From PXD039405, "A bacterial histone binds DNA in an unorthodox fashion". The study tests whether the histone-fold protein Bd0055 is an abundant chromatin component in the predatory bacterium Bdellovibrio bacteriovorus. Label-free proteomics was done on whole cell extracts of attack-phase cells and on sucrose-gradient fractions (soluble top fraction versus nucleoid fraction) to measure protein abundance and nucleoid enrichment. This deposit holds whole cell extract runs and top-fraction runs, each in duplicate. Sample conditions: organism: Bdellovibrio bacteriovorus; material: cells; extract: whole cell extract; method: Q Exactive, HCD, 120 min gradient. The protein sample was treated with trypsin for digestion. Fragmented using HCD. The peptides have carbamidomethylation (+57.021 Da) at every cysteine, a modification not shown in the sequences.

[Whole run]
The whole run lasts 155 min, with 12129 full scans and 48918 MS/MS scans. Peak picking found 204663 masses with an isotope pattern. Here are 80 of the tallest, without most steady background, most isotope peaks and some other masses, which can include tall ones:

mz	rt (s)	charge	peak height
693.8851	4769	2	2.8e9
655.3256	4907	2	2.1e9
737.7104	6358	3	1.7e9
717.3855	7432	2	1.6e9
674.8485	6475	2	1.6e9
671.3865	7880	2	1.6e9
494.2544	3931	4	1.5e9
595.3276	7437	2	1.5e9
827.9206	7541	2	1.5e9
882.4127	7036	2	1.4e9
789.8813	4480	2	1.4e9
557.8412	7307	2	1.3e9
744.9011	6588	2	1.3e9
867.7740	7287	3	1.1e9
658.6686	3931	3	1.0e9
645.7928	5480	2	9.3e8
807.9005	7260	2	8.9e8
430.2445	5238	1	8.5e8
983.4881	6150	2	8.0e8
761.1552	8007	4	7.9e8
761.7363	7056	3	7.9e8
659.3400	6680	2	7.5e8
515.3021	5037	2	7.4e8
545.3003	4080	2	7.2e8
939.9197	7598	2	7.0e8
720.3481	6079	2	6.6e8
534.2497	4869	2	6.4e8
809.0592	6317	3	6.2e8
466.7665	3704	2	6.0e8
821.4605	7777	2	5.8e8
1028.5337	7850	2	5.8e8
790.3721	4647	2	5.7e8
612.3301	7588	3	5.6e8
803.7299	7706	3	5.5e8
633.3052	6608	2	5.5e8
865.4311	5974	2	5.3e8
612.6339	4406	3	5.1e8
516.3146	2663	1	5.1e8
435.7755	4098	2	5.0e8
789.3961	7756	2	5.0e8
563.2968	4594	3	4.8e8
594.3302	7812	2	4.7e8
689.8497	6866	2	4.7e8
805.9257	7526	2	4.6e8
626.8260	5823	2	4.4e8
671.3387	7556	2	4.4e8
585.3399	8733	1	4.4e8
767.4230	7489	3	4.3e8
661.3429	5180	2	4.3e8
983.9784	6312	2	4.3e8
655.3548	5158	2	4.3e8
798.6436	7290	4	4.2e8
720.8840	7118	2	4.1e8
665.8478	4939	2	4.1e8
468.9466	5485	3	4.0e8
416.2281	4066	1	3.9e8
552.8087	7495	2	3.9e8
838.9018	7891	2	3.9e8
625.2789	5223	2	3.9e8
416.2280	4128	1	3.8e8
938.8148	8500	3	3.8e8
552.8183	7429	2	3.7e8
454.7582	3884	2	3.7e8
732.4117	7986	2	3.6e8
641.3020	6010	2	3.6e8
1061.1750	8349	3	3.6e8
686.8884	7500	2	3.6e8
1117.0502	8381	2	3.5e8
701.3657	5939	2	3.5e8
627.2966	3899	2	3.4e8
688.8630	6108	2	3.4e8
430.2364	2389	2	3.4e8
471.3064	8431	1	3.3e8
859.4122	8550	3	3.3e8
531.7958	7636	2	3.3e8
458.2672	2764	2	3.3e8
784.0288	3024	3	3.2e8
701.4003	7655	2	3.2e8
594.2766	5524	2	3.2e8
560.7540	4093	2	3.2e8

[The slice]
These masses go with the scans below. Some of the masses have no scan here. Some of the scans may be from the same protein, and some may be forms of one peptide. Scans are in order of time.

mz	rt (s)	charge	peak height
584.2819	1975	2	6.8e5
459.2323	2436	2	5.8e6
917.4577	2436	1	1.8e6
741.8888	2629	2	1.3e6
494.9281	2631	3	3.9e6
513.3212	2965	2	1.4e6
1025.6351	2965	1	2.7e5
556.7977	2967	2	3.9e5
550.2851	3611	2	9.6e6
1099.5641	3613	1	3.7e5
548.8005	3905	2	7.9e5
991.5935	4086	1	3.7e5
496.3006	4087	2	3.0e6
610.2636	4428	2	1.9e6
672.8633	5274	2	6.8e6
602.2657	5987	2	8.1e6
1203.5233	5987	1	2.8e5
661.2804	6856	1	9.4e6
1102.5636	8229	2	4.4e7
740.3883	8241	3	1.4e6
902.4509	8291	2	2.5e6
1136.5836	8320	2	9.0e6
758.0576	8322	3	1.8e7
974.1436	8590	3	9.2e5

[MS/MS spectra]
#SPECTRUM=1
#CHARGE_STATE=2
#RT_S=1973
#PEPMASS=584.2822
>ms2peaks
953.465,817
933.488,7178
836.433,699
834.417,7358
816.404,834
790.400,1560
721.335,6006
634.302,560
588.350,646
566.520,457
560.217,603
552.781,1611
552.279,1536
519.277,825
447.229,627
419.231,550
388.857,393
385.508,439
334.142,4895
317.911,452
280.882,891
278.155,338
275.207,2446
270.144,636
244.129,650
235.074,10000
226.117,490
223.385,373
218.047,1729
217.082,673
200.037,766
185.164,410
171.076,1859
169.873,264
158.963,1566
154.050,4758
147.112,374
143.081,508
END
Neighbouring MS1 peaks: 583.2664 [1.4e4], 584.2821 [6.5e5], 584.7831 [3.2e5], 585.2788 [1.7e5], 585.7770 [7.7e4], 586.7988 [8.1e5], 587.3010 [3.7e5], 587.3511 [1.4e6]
Peptide: SM(ox)VISDEDKK, probability 99%
Source protein: ATP-dependent zinc metalloprotease FtsH 1 (ftsH1, Q6MLS7)
Peaks accounted for:
ion	m/z
b2	235.074
y7	834.417
y8	933.488
y6	721.335
b3	334.142
y2	275.207
b2-CH4SO	171.076
prec-CH4SO²⁺ iso1	552.781
prec-CH4SO²⁺	552.279
y7-H2O	816.404
y4	519.277
internal DK	244.129
b3-CH4SO	270.144
b4	447.229
y5	634.302
a4	419.231
y1	147.112

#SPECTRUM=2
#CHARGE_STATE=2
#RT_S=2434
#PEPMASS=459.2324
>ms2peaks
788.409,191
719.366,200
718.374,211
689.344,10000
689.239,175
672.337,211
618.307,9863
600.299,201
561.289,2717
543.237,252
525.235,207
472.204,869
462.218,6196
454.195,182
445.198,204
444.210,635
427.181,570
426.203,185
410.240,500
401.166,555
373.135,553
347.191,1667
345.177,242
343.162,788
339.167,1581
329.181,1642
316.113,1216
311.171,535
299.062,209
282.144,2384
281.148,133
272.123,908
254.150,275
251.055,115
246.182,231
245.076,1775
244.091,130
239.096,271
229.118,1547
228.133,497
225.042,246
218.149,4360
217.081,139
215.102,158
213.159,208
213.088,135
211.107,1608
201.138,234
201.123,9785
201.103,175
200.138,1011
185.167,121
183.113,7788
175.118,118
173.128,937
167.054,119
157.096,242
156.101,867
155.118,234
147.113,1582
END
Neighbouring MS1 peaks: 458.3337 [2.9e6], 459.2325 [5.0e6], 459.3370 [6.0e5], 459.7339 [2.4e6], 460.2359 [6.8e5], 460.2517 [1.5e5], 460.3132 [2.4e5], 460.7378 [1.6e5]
Peptide: EVAGVDEAK, probability 99%
Source protein: ATP-dependent zinc metalloprotease FtsH 1 (ftsH1, Q6MLS7)
Peaks accounted for:
ion	m/z
y7	689.344
y6	618.307
a2	201.123
y4	462.218
y2	218.149
y5	561.289
b3-H2O	282.144
internal DE	245.076
y3	347.191
y3-H2O	329.181
b2-H2O	211.107
y1	147.113
b4-H2O	339.167
b2	229.118
internal DEA	316.113
y2-H2O	200.138
internal GVD	272.123
internal AGVD	343.162
y4-H2O	444.210
internal GVDE	401.166
internal VAG	228.133
y7²⁺	345.177
internal GV	157.096
y6-H2O	600.299
y8	788.409
internal VD	215.102
internal DE-CO	217.081
y5²⁺	281.148

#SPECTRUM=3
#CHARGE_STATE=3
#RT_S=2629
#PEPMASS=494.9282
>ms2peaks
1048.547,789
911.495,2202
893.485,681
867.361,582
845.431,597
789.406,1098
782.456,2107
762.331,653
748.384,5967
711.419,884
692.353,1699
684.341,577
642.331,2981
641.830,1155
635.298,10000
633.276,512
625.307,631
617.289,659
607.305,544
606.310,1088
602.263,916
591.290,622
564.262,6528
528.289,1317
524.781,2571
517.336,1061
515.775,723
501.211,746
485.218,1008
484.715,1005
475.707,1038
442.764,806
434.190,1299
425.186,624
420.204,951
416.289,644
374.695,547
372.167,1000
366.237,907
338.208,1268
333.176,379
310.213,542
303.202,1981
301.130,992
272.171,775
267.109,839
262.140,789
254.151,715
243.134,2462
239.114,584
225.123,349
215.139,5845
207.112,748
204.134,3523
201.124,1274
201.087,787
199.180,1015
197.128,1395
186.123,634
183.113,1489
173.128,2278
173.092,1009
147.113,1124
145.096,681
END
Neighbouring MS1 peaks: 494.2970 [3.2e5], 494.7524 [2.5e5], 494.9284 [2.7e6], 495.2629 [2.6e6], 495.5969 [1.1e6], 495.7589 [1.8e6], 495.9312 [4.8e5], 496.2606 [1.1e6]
Peptide: VTAYHEAGHTLVGK, probability 99%
Source protein: ATP-dependent zinc metalloprotease FtsH 1 (ftsH1, Q6MLS7)
Peaks accounted for:
ion	m/z
y2	204.134
y10²⁺	524.781
a2	173.128
y9	911.495
y8	782.456
y3	303.202
y13²⁺	692.353
b2-H2O	183.113
b2	201.124
y12²⁺	641.830
y1	147.113
y11²⁺	606.310
y5	517.336
internal AYH	372.167
y7	711.419
y10	1048.547
internal AYHE	501.211
y10-H2O²⁺	515.775
b3-H2O	254.151
y9-H2O	893.485
y4	416.289
y2-H2O	186.123

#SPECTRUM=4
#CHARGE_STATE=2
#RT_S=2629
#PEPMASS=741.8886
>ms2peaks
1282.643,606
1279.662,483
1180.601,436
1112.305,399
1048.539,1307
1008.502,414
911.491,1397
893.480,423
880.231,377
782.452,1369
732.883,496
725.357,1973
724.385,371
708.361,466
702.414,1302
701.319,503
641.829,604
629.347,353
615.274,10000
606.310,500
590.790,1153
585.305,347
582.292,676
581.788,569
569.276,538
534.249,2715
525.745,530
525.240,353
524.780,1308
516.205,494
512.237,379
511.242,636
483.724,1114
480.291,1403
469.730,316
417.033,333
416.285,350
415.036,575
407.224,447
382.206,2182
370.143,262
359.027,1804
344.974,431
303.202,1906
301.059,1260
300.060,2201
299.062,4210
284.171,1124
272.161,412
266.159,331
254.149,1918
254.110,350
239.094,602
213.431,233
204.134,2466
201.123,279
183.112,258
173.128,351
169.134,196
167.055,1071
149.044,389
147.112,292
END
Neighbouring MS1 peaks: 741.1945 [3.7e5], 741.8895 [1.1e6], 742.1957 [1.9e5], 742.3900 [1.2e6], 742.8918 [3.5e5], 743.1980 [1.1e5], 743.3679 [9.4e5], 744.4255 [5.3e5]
The same neutral mass as scan 3, in a different charge state and at about the same time. Recurring here: that scan's y3, y4, y8, y9, y10, y10²⁺, y11²⁺ and y12²⁺.
Peptide: VTAYHEAGHTLVGK, probability 99%
Source protein: ATP-dependent zinc metalloprotease FtsH 1 (ftsH1, Q6MLS7)
Peaks accounted for:
ion	m/z
b10²⁺	534.249
y2	204.134
b3-H2O	254.149
y3	303.202
y9	911.491
y8	782.452
y10²⁺	524.780
y10	1048.539
b11²⁺	590.790
b9²⁺	483.724
b11-H2O²⁺ iso1	582.292
y12	1282.643
y12²⁺	641.829
b11-H2O²⁺	581.788
b6	701.319
y11²⁺	606.310
prec-H2O²⁺	732.883
y9-H2O	893.480
b3	272.161
b10-H2O²⁺	525.240
a2	173.128
y4	416.285
y1	147.112
b2	201.123
b2-H2O	183.112

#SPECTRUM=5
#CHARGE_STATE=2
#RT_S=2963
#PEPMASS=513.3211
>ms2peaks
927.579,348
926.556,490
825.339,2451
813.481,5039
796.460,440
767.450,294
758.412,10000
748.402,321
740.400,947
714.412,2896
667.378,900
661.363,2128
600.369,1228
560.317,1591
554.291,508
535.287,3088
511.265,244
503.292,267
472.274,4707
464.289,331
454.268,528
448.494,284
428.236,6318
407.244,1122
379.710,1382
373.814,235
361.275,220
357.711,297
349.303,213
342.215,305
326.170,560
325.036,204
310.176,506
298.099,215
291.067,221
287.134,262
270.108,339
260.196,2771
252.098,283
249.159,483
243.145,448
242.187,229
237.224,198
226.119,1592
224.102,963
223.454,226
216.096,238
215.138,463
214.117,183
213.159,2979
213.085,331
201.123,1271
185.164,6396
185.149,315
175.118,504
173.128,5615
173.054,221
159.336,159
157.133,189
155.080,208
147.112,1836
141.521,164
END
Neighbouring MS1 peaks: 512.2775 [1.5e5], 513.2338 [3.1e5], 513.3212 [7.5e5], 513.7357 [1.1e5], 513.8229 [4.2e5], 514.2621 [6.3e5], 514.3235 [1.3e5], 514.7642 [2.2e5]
Peptide: VIVNKPDLK, probability 99%
Source protein: ATP-dependent zinc metalloprotease FtsH 1 (ftsH1, Q6MLS7)
Peaks accounted for:
ion	m/z
a2	185.164
y7	813.481
y4	472.274
b2	213.159
y6	714.412
y2	260.196
y1	147.112
y5	600.369
y7²⁺	407.244
internal PDL	326.170
y4-H2O	454.268
y8	926.556
y7-NH3	796.460
internal VNK	342.215
y6²⁺	357.711
y2-H2O	242.187

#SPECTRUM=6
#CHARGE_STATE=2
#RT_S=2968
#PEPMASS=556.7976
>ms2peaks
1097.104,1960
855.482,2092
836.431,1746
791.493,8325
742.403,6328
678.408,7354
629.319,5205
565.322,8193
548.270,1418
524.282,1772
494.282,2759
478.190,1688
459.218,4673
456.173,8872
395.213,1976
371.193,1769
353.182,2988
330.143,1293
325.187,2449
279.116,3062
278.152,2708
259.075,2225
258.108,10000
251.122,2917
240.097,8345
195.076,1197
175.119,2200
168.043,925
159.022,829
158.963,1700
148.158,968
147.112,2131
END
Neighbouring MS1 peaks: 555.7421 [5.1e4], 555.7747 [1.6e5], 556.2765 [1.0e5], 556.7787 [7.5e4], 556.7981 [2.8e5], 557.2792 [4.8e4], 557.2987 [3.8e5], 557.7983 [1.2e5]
Peptide: EQILAVHM(ox)R, probability 99%
Source protein: ATP-dependent zinc metalloprotease FtsH 1 (ftsH1, Q6MLS7)
Peaks accounted for:
ion	m/z
b2	258.108
b2-H2O	240.097
y7-CH4SO	791.493
y5-CH4SO	565.322
y6-CH4SO	678.408
y6	742.403
y5	629.319
y3	459.218
b3-H2O	353.182
y4-CH4SO	494.282
y1	175.119
y7	855.482
y3-CH4SO	395.213
b3	371.193

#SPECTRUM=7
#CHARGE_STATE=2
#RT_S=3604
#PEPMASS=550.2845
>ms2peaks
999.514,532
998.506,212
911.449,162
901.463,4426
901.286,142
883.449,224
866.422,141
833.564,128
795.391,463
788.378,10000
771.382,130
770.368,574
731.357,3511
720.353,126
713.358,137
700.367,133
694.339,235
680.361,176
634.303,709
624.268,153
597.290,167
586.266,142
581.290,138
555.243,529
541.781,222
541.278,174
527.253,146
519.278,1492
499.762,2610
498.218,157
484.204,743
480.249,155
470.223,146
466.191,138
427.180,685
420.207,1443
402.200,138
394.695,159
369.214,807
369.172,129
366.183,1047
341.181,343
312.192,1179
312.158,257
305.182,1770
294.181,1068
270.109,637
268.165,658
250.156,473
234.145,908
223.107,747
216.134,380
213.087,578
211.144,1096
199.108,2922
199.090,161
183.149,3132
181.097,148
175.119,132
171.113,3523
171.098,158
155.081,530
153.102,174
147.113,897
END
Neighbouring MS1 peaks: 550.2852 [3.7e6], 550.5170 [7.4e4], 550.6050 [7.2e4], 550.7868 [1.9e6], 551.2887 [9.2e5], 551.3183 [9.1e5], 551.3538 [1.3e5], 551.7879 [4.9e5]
Peptide: TPLGPDVDASK, probability 99%
Source protein: ATP-dependent zinc metalloprotease FtsH 1 (ftsH1, Q6MLS7)
Peaks accounted for:
ion	m/z
y8	788.378
y9	901.463
a2	171.113
y7	731.357
internal PL-CO	183.149
b2	199.108
y10²⁺	499.762
y3	305.182
y5	519.278
y4	420.207
b3	312.192
internal PL	211.144
b3-H2O	294.181
y7²⁺	366.183
y2	234.145
y1	147.113
b4	369.214
y6	634.303
internal PDVD	427.180
internal PLG	268.165
internal GPD	270.109
internal PD	213.087
y8-H2O	770.368
internal GP	155.081
b8	795.391
y2-H2O	216.134
internal PDV	312.158
y9-H2O	883.449
prec-H2O²⁺ iso1	541.781
y10	998.506
b7	680.361
prec-H2O²⁺	541.278
y8²⁺	394.695
internal PDVDA	498.218
internal PLGPD	480.249
b2-H2O	181.097
b9	866.422
b6	581.290
y4-H2O	402.200

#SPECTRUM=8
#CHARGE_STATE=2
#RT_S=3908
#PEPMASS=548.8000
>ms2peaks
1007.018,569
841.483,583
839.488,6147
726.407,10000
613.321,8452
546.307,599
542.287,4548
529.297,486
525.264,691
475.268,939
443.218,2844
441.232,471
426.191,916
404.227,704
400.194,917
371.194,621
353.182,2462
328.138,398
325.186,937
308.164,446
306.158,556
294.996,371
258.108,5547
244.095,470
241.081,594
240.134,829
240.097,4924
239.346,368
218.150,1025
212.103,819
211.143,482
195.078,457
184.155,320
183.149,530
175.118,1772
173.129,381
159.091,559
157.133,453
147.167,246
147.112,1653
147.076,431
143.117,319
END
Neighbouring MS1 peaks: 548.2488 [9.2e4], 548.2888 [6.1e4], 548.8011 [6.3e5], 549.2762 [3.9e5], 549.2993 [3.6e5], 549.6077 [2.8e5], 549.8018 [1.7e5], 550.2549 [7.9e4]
Compared with scan 6, this peptide measures about 16.00 Da lighter. The peaks in common include that scan's b2, b3 and y1. Moved by the same mass: scan 6's y3 to 443.218, y5 to 613.321, y6 to 726.407, y7 to 839.488.
Peptide: EQILAVHMR, probability 99%
Source protein: ATP-dependent zinc metalloprotease FtsH 1 (ftsH1, Q6MLS7)
Peaks accounted for:
ion	m/z
y6	726.407
y5	613.321
y7	839.488
b2	258.108
b2-H2O	240.097
y4	542.287
y3	443.218
b3-H2O	353.182
y1	175.118
y3-NH3	426.191
y4-NH3	525.264
b3	371.194
b2-NH3	241.081
y2	306.158

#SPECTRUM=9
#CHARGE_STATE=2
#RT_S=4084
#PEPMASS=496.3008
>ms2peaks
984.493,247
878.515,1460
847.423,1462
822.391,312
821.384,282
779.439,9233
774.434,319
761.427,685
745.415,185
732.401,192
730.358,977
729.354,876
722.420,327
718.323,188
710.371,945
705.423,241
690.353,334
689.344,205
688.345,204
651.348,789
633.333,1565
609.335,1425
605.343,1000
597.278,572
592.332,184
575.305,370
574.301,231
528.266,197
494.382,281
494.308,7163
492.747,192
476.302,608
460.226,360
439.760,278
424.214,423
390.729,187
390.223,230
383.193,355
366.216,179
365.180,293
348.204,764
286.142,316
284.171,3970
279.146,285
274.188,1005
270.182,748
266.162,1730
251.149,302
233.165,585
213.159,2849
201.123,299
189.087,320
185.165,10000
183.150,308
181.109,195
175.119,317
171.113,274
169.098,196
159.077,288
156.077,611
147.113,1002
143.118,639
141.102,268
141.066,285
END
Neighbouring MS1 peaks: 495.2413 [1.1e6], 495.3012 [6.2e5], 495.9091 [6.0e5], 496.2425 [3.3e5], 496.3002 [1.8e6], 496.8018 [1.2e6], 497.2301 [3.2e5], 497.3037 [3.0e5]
Peptide: LVGLDPIHK, probability 99%
Source protein: ATP-dependent zinc metalloprotease FtsH 1 (ftsH1, Q6MLS7)
Peaks accounted for:
ion	m/z
a2	185.165
y7	779.439
y4	494.308
y2	284.171
b2	213.159
y2-H2O	266.162
y8	878.515
y5	609.335
y1	147.113
internal PIH	348.204
b3	270.182
y7-H2O	761.427
internal GL-CO	143.118
internal GLDP	383.193
y6	722.420
internal GLD	286.142
internal IH	251.149
y8²⁺	439.760
internal GL	171.113
y7²⁺	390.223

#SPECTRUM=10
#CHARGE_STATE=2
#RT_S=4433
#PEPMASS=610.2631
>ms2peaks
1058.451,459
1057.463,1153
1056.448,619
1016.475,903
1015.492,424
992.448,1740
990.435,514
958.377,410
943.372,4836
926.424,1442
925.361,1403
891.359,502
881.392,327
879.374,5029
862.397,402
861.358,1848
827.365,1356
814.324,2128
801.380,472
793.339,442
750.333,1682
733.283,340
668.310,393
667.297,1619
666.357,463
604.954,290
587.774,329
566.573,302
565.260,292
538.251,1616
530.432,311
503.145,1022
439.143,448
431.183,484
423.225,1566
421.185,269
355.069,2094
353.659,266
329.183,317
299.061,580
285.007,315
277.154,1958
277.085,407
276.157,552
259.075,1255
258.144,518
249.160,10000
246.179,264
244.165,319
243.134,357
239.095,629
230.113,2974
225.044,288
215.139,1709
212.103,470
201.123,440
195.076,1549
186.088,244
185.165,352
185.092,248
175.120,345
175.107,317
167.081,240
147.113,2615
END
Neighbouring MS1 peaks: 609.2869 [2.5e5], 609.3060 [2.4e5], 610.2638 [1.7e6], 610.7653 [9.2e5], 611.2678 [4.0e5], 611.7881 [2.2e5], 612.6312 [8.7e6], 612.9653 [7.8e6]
Peptide: YLEM(ox)EDFEK, probability 99%
Source protein: ATP-dependent zinc metalloprotease FtsH 1 (ftsH1, Q6MLS7)
Peaks accounted for:
ion	m/z
a2	249.160
y7-CH4SO	879.374
y7	943.372
y1	147.113
y6	814.324
b2	277.154
internal LE-CO	215.139
y6-CH4SO	750.333
y5	667.297
y4	538.251
y3	423.225
y7-H2O	925.361
internal EM(ox)-H2O	259.075
y8	1056.448
y2	276.157
y2-H2O	258.144
internal EM(ox)	277.085
internal LE	243.134

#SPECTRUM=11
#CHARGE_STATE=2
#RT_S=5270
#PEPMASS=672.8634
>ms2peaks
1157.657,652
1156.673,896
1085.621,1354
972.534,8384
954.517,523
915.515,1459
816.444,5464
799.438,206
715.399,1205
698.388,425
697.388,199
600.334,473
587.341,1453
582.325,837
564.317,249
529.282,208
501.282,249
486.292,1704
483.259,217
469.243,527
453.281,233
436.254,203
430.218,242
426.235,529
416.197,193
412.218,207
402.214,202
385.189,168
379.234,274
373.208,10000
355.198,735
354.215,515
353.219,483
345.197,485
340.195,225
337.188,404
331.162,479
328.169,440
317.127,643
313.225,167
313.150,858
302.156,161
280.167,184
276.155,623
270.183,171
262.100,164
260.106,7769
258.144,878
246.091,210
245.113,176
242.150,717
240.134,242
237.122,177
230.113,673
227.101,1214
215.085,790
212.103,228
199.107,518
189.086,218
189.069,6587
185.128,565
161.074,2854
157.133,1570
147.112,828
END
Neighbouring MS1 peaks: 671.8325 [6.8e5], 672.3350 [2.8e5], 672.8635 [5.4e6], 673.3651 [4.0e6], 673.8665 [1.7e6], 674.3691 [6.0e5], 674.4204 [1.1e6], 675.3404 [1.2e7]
Peptide: GMALGVTQTLPEK, probability 99%
Source protein: ATP-dependent zinc metalloprotease FtsH 1 (ftsH1, Q6MLS7)
Peaks accounted for:
ion	m/z
y3	373.208
b3	260.106
b2	189.069
y7	816.444
a2	161.074
y4	486.292
internal AL-CO	157.133
y8	915.515
y5	587.341
y10	1085.621
internal PE	227.101
y6	715.399
y2-H2O	258.144
internal TQT-H2O	313.150
y1	147.112
y3-H2O	355.198
internal ALG	242.150
internal TQ	230.113
y2	276.155
internal AL	185.128
b10-H2O	954.517
internal PE-CO	199.107
internal TQT	331.162
a6	501.282
internal TQ-H2O	212.103
b6	529.282
y6-H2O	697.388
internal LGV	270.183

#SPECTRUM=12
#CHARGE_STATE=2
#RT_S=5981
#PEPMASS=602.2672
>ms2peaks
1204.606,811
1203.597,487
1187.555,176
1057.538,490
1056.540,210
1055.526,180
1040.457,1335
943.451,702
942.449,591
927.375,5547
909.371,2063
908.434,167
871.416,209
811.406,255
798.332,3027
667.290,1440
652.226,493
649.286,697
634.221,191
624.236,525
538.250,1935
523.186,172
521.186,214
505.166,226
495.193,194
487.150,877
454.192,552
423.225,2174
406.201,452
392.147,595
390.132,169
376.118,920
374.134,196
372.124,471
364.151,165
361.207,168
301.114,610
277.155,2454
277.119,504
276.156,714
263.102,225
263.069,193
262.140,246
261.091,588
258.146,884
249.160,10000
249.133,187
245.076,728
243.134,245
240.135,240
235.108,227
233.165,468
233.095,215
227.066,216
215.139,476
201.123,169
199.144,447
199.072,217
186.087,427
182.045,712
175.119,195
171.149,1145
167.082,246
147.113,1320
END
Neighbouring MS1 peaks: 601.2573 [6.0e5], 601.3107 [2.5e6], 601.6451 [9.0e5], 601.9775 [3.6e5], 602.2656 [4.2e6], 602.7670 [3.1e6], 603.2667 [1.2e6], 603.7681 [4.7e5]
Compared with scan 10, this peptide measures about 15.99 Da lighter. Recurring here: that scan's b2, y1, y2, y3, y4 and y5. Moved by the same mass: scan 10's y6 to 798.332, y7 to 927.375, y8 to 1040.457.
Peptide: YLEMEDFEK, probability 99%
Source protein: ATP-dependent zinc metalloprotease FtsH 1 (ftsH1, Q6MLS7)
Peaks accounted for:
ion	m/z
a2	249.160
y7	927.375
y6	798.332
b2	277.155
y3	423.225
y7-H2O	909.371
y4	538.250
y5	667.290
y8	1040.457
y1	147.113
internal MED	376.118
y2-H2O	258.146
internal ED	245.076
y2	276.156
y5-H2O	649.286
internal EDF	392.147
internal EM	261.091
internal FE	277.119
internal LE-CO	215.139
internal EME-H2O	372.124
b3	406.201
internal LE	243.134
internal DF-CO	235.108
internal DF	263.102
internal ED-H2O	227.066
internal EM-CO	233.095
internal EDFE	521.186
internal EDF-H2O	374.134
internal MEDF	523.186
internal EME	390.132

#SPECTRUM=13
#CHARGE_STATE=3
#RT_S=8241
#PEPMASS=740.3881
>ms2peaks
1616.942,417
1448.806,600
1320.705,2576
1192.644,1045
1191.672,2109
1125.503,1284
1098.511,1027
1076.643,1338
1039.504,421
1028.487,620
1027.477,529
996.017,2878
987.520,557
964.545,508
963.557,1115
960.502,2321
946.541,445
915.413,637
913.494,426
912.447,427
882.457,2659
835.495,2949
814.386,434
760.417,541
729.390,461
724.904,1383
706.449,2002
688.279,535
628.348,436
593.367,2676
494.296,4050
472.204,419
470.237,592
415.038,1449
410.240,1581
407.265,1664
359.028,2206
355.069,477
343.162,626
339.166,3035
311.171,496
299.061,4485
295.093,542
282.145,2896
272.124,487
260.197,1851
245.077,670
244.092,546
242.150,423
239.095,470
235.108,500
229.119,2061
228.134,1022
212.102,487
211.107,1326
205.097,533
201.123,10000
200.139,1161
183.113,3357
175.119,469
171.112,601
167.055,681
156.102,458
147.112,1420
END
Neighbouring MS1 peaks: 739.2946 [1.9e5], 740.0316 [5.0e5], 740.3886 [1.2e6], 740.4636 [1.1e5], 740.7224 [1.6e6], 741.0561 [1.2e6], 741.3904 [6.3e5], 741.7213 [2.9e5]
Relative to scan 2, the neutral mass is about 1301.69 Da heavier. Recurring here: that scan's b2 and y1. Shifted by that mass, divided by the ion's charge: scan 2's y7²⁺ to 996.017 (y18²⁺ here).
Peptide: EVAGVDEAKEDLQEIVSFLK, probability 99%
Source protein: ATP-dependent zinc metalloprotease FtsH 1 (ftsH1, Q6MLS7)
Peaks accounted for:
ion	m/z
a2	201.123
y4	494.296
b4-H2O	339.166
y7	835.495
b3-H2O	282.145
y18²⁺	996.017
y5	593.367
y15²⁺	882.457
y11	1320.705
y17²⁺	960.502
y10	1191.672
b2	229.119
y6	706.449
y2	260.197
y3	407.265
y1	147.112
y12²⁺	724.904
y9	1076.643
b2-H2O	211.107
b11-H2O	1125.503
internal AK	200.139
y8	963.557
internal VAG	228.134
internal DE	245.077
internal AGVD	343.162
b10	1028.487
internal VA	171.112
y12	1448.806
y18-NH3²⁺	987.520
y13²⁺	760.417
internal SF	235.108
internal GVD	272.124
y8-NH3	946.541
internal LQ	242.150

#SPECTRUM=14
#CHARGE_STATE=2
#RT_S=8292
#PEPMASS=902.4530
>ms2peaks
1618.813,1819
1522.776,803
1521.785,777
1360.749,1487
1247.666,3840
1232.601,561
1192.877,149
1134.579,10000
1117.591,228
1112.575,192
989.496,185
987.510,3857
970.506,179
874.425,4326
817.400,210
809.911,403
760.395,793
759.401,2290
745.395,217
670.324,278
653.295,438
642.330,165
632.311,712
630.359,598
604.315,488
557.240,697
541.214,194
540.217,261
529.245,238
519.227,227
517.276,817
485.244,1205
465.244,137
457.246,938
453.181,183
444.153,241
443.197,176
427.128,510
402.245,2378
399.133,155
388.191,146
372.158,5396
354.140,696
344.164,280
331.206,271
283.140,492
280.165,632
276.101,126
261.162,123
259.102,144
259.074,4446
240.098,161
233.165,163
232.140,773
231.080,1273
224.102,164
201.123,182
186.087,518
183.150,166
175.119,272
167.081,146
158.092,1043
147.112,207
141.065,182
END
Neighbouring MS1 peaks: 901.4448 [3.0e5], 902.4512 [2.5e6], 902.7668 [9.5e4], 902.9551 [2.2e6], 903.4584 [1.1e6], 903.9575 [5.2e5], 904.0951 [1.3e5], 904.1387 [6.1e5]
Peptide: unassigned

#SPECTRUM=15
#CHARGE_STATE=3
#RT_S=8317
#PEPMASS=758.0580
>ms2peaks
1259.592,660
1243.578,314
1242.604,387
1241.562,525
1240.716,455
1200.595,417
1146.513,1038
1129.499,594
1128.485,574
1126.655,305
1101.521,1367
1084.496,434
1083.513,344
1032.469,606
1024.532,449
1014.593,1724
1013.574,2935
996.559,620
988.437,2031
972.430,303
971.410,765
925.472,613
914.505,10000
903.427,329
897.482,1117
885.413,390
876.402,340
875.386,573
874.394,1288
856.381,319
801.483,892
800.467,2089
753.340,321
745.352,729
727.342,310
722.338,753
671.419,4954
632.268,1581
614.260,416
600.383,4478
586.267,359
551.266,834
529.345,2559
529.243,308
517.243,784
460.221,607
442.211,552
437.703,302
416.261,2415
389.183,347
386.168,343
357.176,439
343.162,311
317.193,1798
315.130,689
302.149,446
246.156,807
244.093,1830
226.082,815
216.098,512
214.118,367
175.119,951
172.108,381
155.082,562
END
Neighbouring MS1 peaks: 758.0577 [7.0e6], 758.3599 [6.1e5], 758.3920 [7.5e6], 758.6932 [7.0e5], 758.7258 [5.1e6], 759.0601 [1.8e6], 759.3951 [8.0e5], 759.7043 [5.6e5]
Peptide: GTPGFSGADLENLVNEAALVAAR, probability 99%
Source protein: ATP-dependent zinc metalloprotease FtsH 1 (ftsH1, Q6MLS7)
Peaks accounted for:
ion	m/z
y9	914.505
y7	671.419
y6	600.383
y10	1013.574
y5	529.345
y4	416.261
y8	800.467
internal EN	244.093
y3	317.193
y9-NH3	897.482
b12	1146.513
y1	175.119
internal EN-H2O	226.082
y2	246.156
internal PGFSGA	517.243
internal NEA	315.130
b13	1259.592
y10-NH3	996.559
b5	460.221
b11	1032.469
b12-H2O	1128.485
internal PG	155.082
b5-H2O	442.211
internal SGA	216.098
internal PGF	302.149
internal LEN	357.176
b10-H2O	885.413
internal VN	214.118
b7-H2O	586.267
internal PGFS	389.183
internal NEAA	386.168
b10	903.427
internal VNE	343.162
b6-H2O	529.243
y11	1126.655

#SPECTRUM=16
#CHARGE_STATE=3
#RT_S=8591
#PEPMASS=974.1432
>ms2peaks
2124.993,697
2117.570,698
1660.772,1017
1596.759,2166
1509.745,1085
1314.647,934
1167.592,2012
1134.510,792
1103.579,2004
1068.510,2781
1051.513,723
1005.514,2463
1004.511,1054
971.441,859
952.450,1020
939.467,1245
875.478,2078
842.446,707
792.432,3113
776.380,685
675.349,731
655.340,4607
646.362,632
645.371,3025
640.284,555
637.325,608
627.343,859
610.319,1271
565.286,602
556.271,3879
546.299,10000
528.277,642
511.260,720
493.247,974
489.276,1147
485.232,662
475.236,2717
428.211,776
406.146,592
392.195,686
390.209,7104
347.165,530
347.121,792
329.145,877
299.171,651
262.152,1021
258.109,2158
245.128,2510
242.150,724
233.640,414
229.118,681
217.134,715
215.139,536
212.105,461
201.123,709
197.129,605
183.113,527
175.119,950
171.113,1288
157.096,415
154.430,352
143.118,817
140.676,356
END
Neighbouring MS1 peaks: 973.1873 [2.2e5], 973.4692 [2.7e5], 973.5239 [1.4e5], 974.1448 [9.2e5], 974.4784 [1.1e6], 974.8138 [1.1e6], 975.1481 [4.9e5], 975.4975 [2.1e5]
Peptide: AVAGEAGVPFFTISGSDFVEM(ox)FVGVGASR, probability 99%
Source protein: ATP-dependent zinc metalloprotease FtsH 1 (ftsH1, Q6MLS7)
Peaks accounted for:
ion	m/z
y6	546.299
y4	390.209
b8	655.340
b7	556.271
y8	792.432
y7	645.371
y10	1068.510
y2-NH3	245.128
y16-CH4SO	1596.759
internal AGE	258.109
y9-CH4SO	875.478
y11	1167.592
y11-CH4SO	1103.579
b2	171.113
y9	939.467
y5	489.276
y10-CH4SO	1004.511
y2	262.152
y16	1660.772
internal PFFT	493.247
y1	175.119
y12	1314.647
internal AGEA	329.145
a8	627.343
a2	143.118
internal SGSD	347.121
b5	428.211
b3	242.150
internal IS	201.123
internal PFF	392.195
internal VE	229.118
b4	299.171
a7	528.277
b8-H2O	637.325
internal VP	197.129
internal TI	215.139
internal IS-H2O	183.113
internal GV	157.096

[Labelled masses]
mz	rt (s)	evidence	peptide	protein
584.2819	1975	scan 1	SM(ox)VISDEDKK	ftsH1
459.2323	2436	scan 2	EVAGVDEAK	ftsH1
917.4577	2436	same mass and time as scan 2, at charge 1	EVAGVDEAK	ftsH1
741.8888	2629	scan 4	VTAYHEAGHTLVGK	ftsH1
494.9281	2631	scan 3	VTAYHEAGHTLVGK	ftsH1
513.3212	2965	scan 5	VIVNKPDLK	ftsH1
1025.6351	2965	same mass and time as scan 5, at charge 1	VIVNKPDLK	ftsH1
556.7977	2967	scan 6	EQILAVHM(ox)R	ftsH1
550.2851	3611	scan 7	TPLGPDVDASK	ftsH1
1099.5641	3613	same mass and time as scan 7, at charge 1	TPLGPDVDASK	ftsH1
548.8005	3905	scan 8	EQILAVHMR	ftsH1
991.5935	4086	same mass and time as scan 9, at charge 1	LVGLDPIHK	ftsH1
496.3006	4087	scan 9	LVGLDPIHK	ftsH1
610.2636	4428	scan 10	YLEM(ox)EDFEK	ftsH1
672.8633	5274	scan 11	GMALGVTQTLPEK	ftsH1
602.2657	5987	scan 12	YLEMEDFEK	ftsH1
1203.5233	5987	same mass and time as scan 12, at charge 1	YLEMEDFEK	ftsH1
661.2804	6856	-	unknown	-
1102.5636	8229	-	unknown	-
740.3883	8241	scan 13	EVAGVDEAKEDLQEIVSFLK	ftsH1
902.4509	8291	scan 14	unknown	-
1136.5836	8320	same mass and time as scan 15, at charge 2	GTPGFSGADLENLVNEAALVAAR	ftsH1
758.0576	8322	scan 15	GTPGFSGADLENLVNEAALVAAR	ftsH1
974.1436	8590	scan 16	AVAGEAGVPFFTISGSDFVEM(ox)FVGVGASR	ftsH1

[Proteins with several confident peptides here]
- Scans 1, 2, 3, 4, 5, 6, 7, 8, 9, 10, 11, 12, 13, 15 and 16: 12 peptides of ATP-dependent zinc metalloprotease FtsH 1 (ftsH1, Q6MLS7). These scans cover residues 164-183, 215-243, 328-336, 339-347, 349-359, 363-385, 390-398, 411-434, 436-444 and 451-463 of its 645 residues.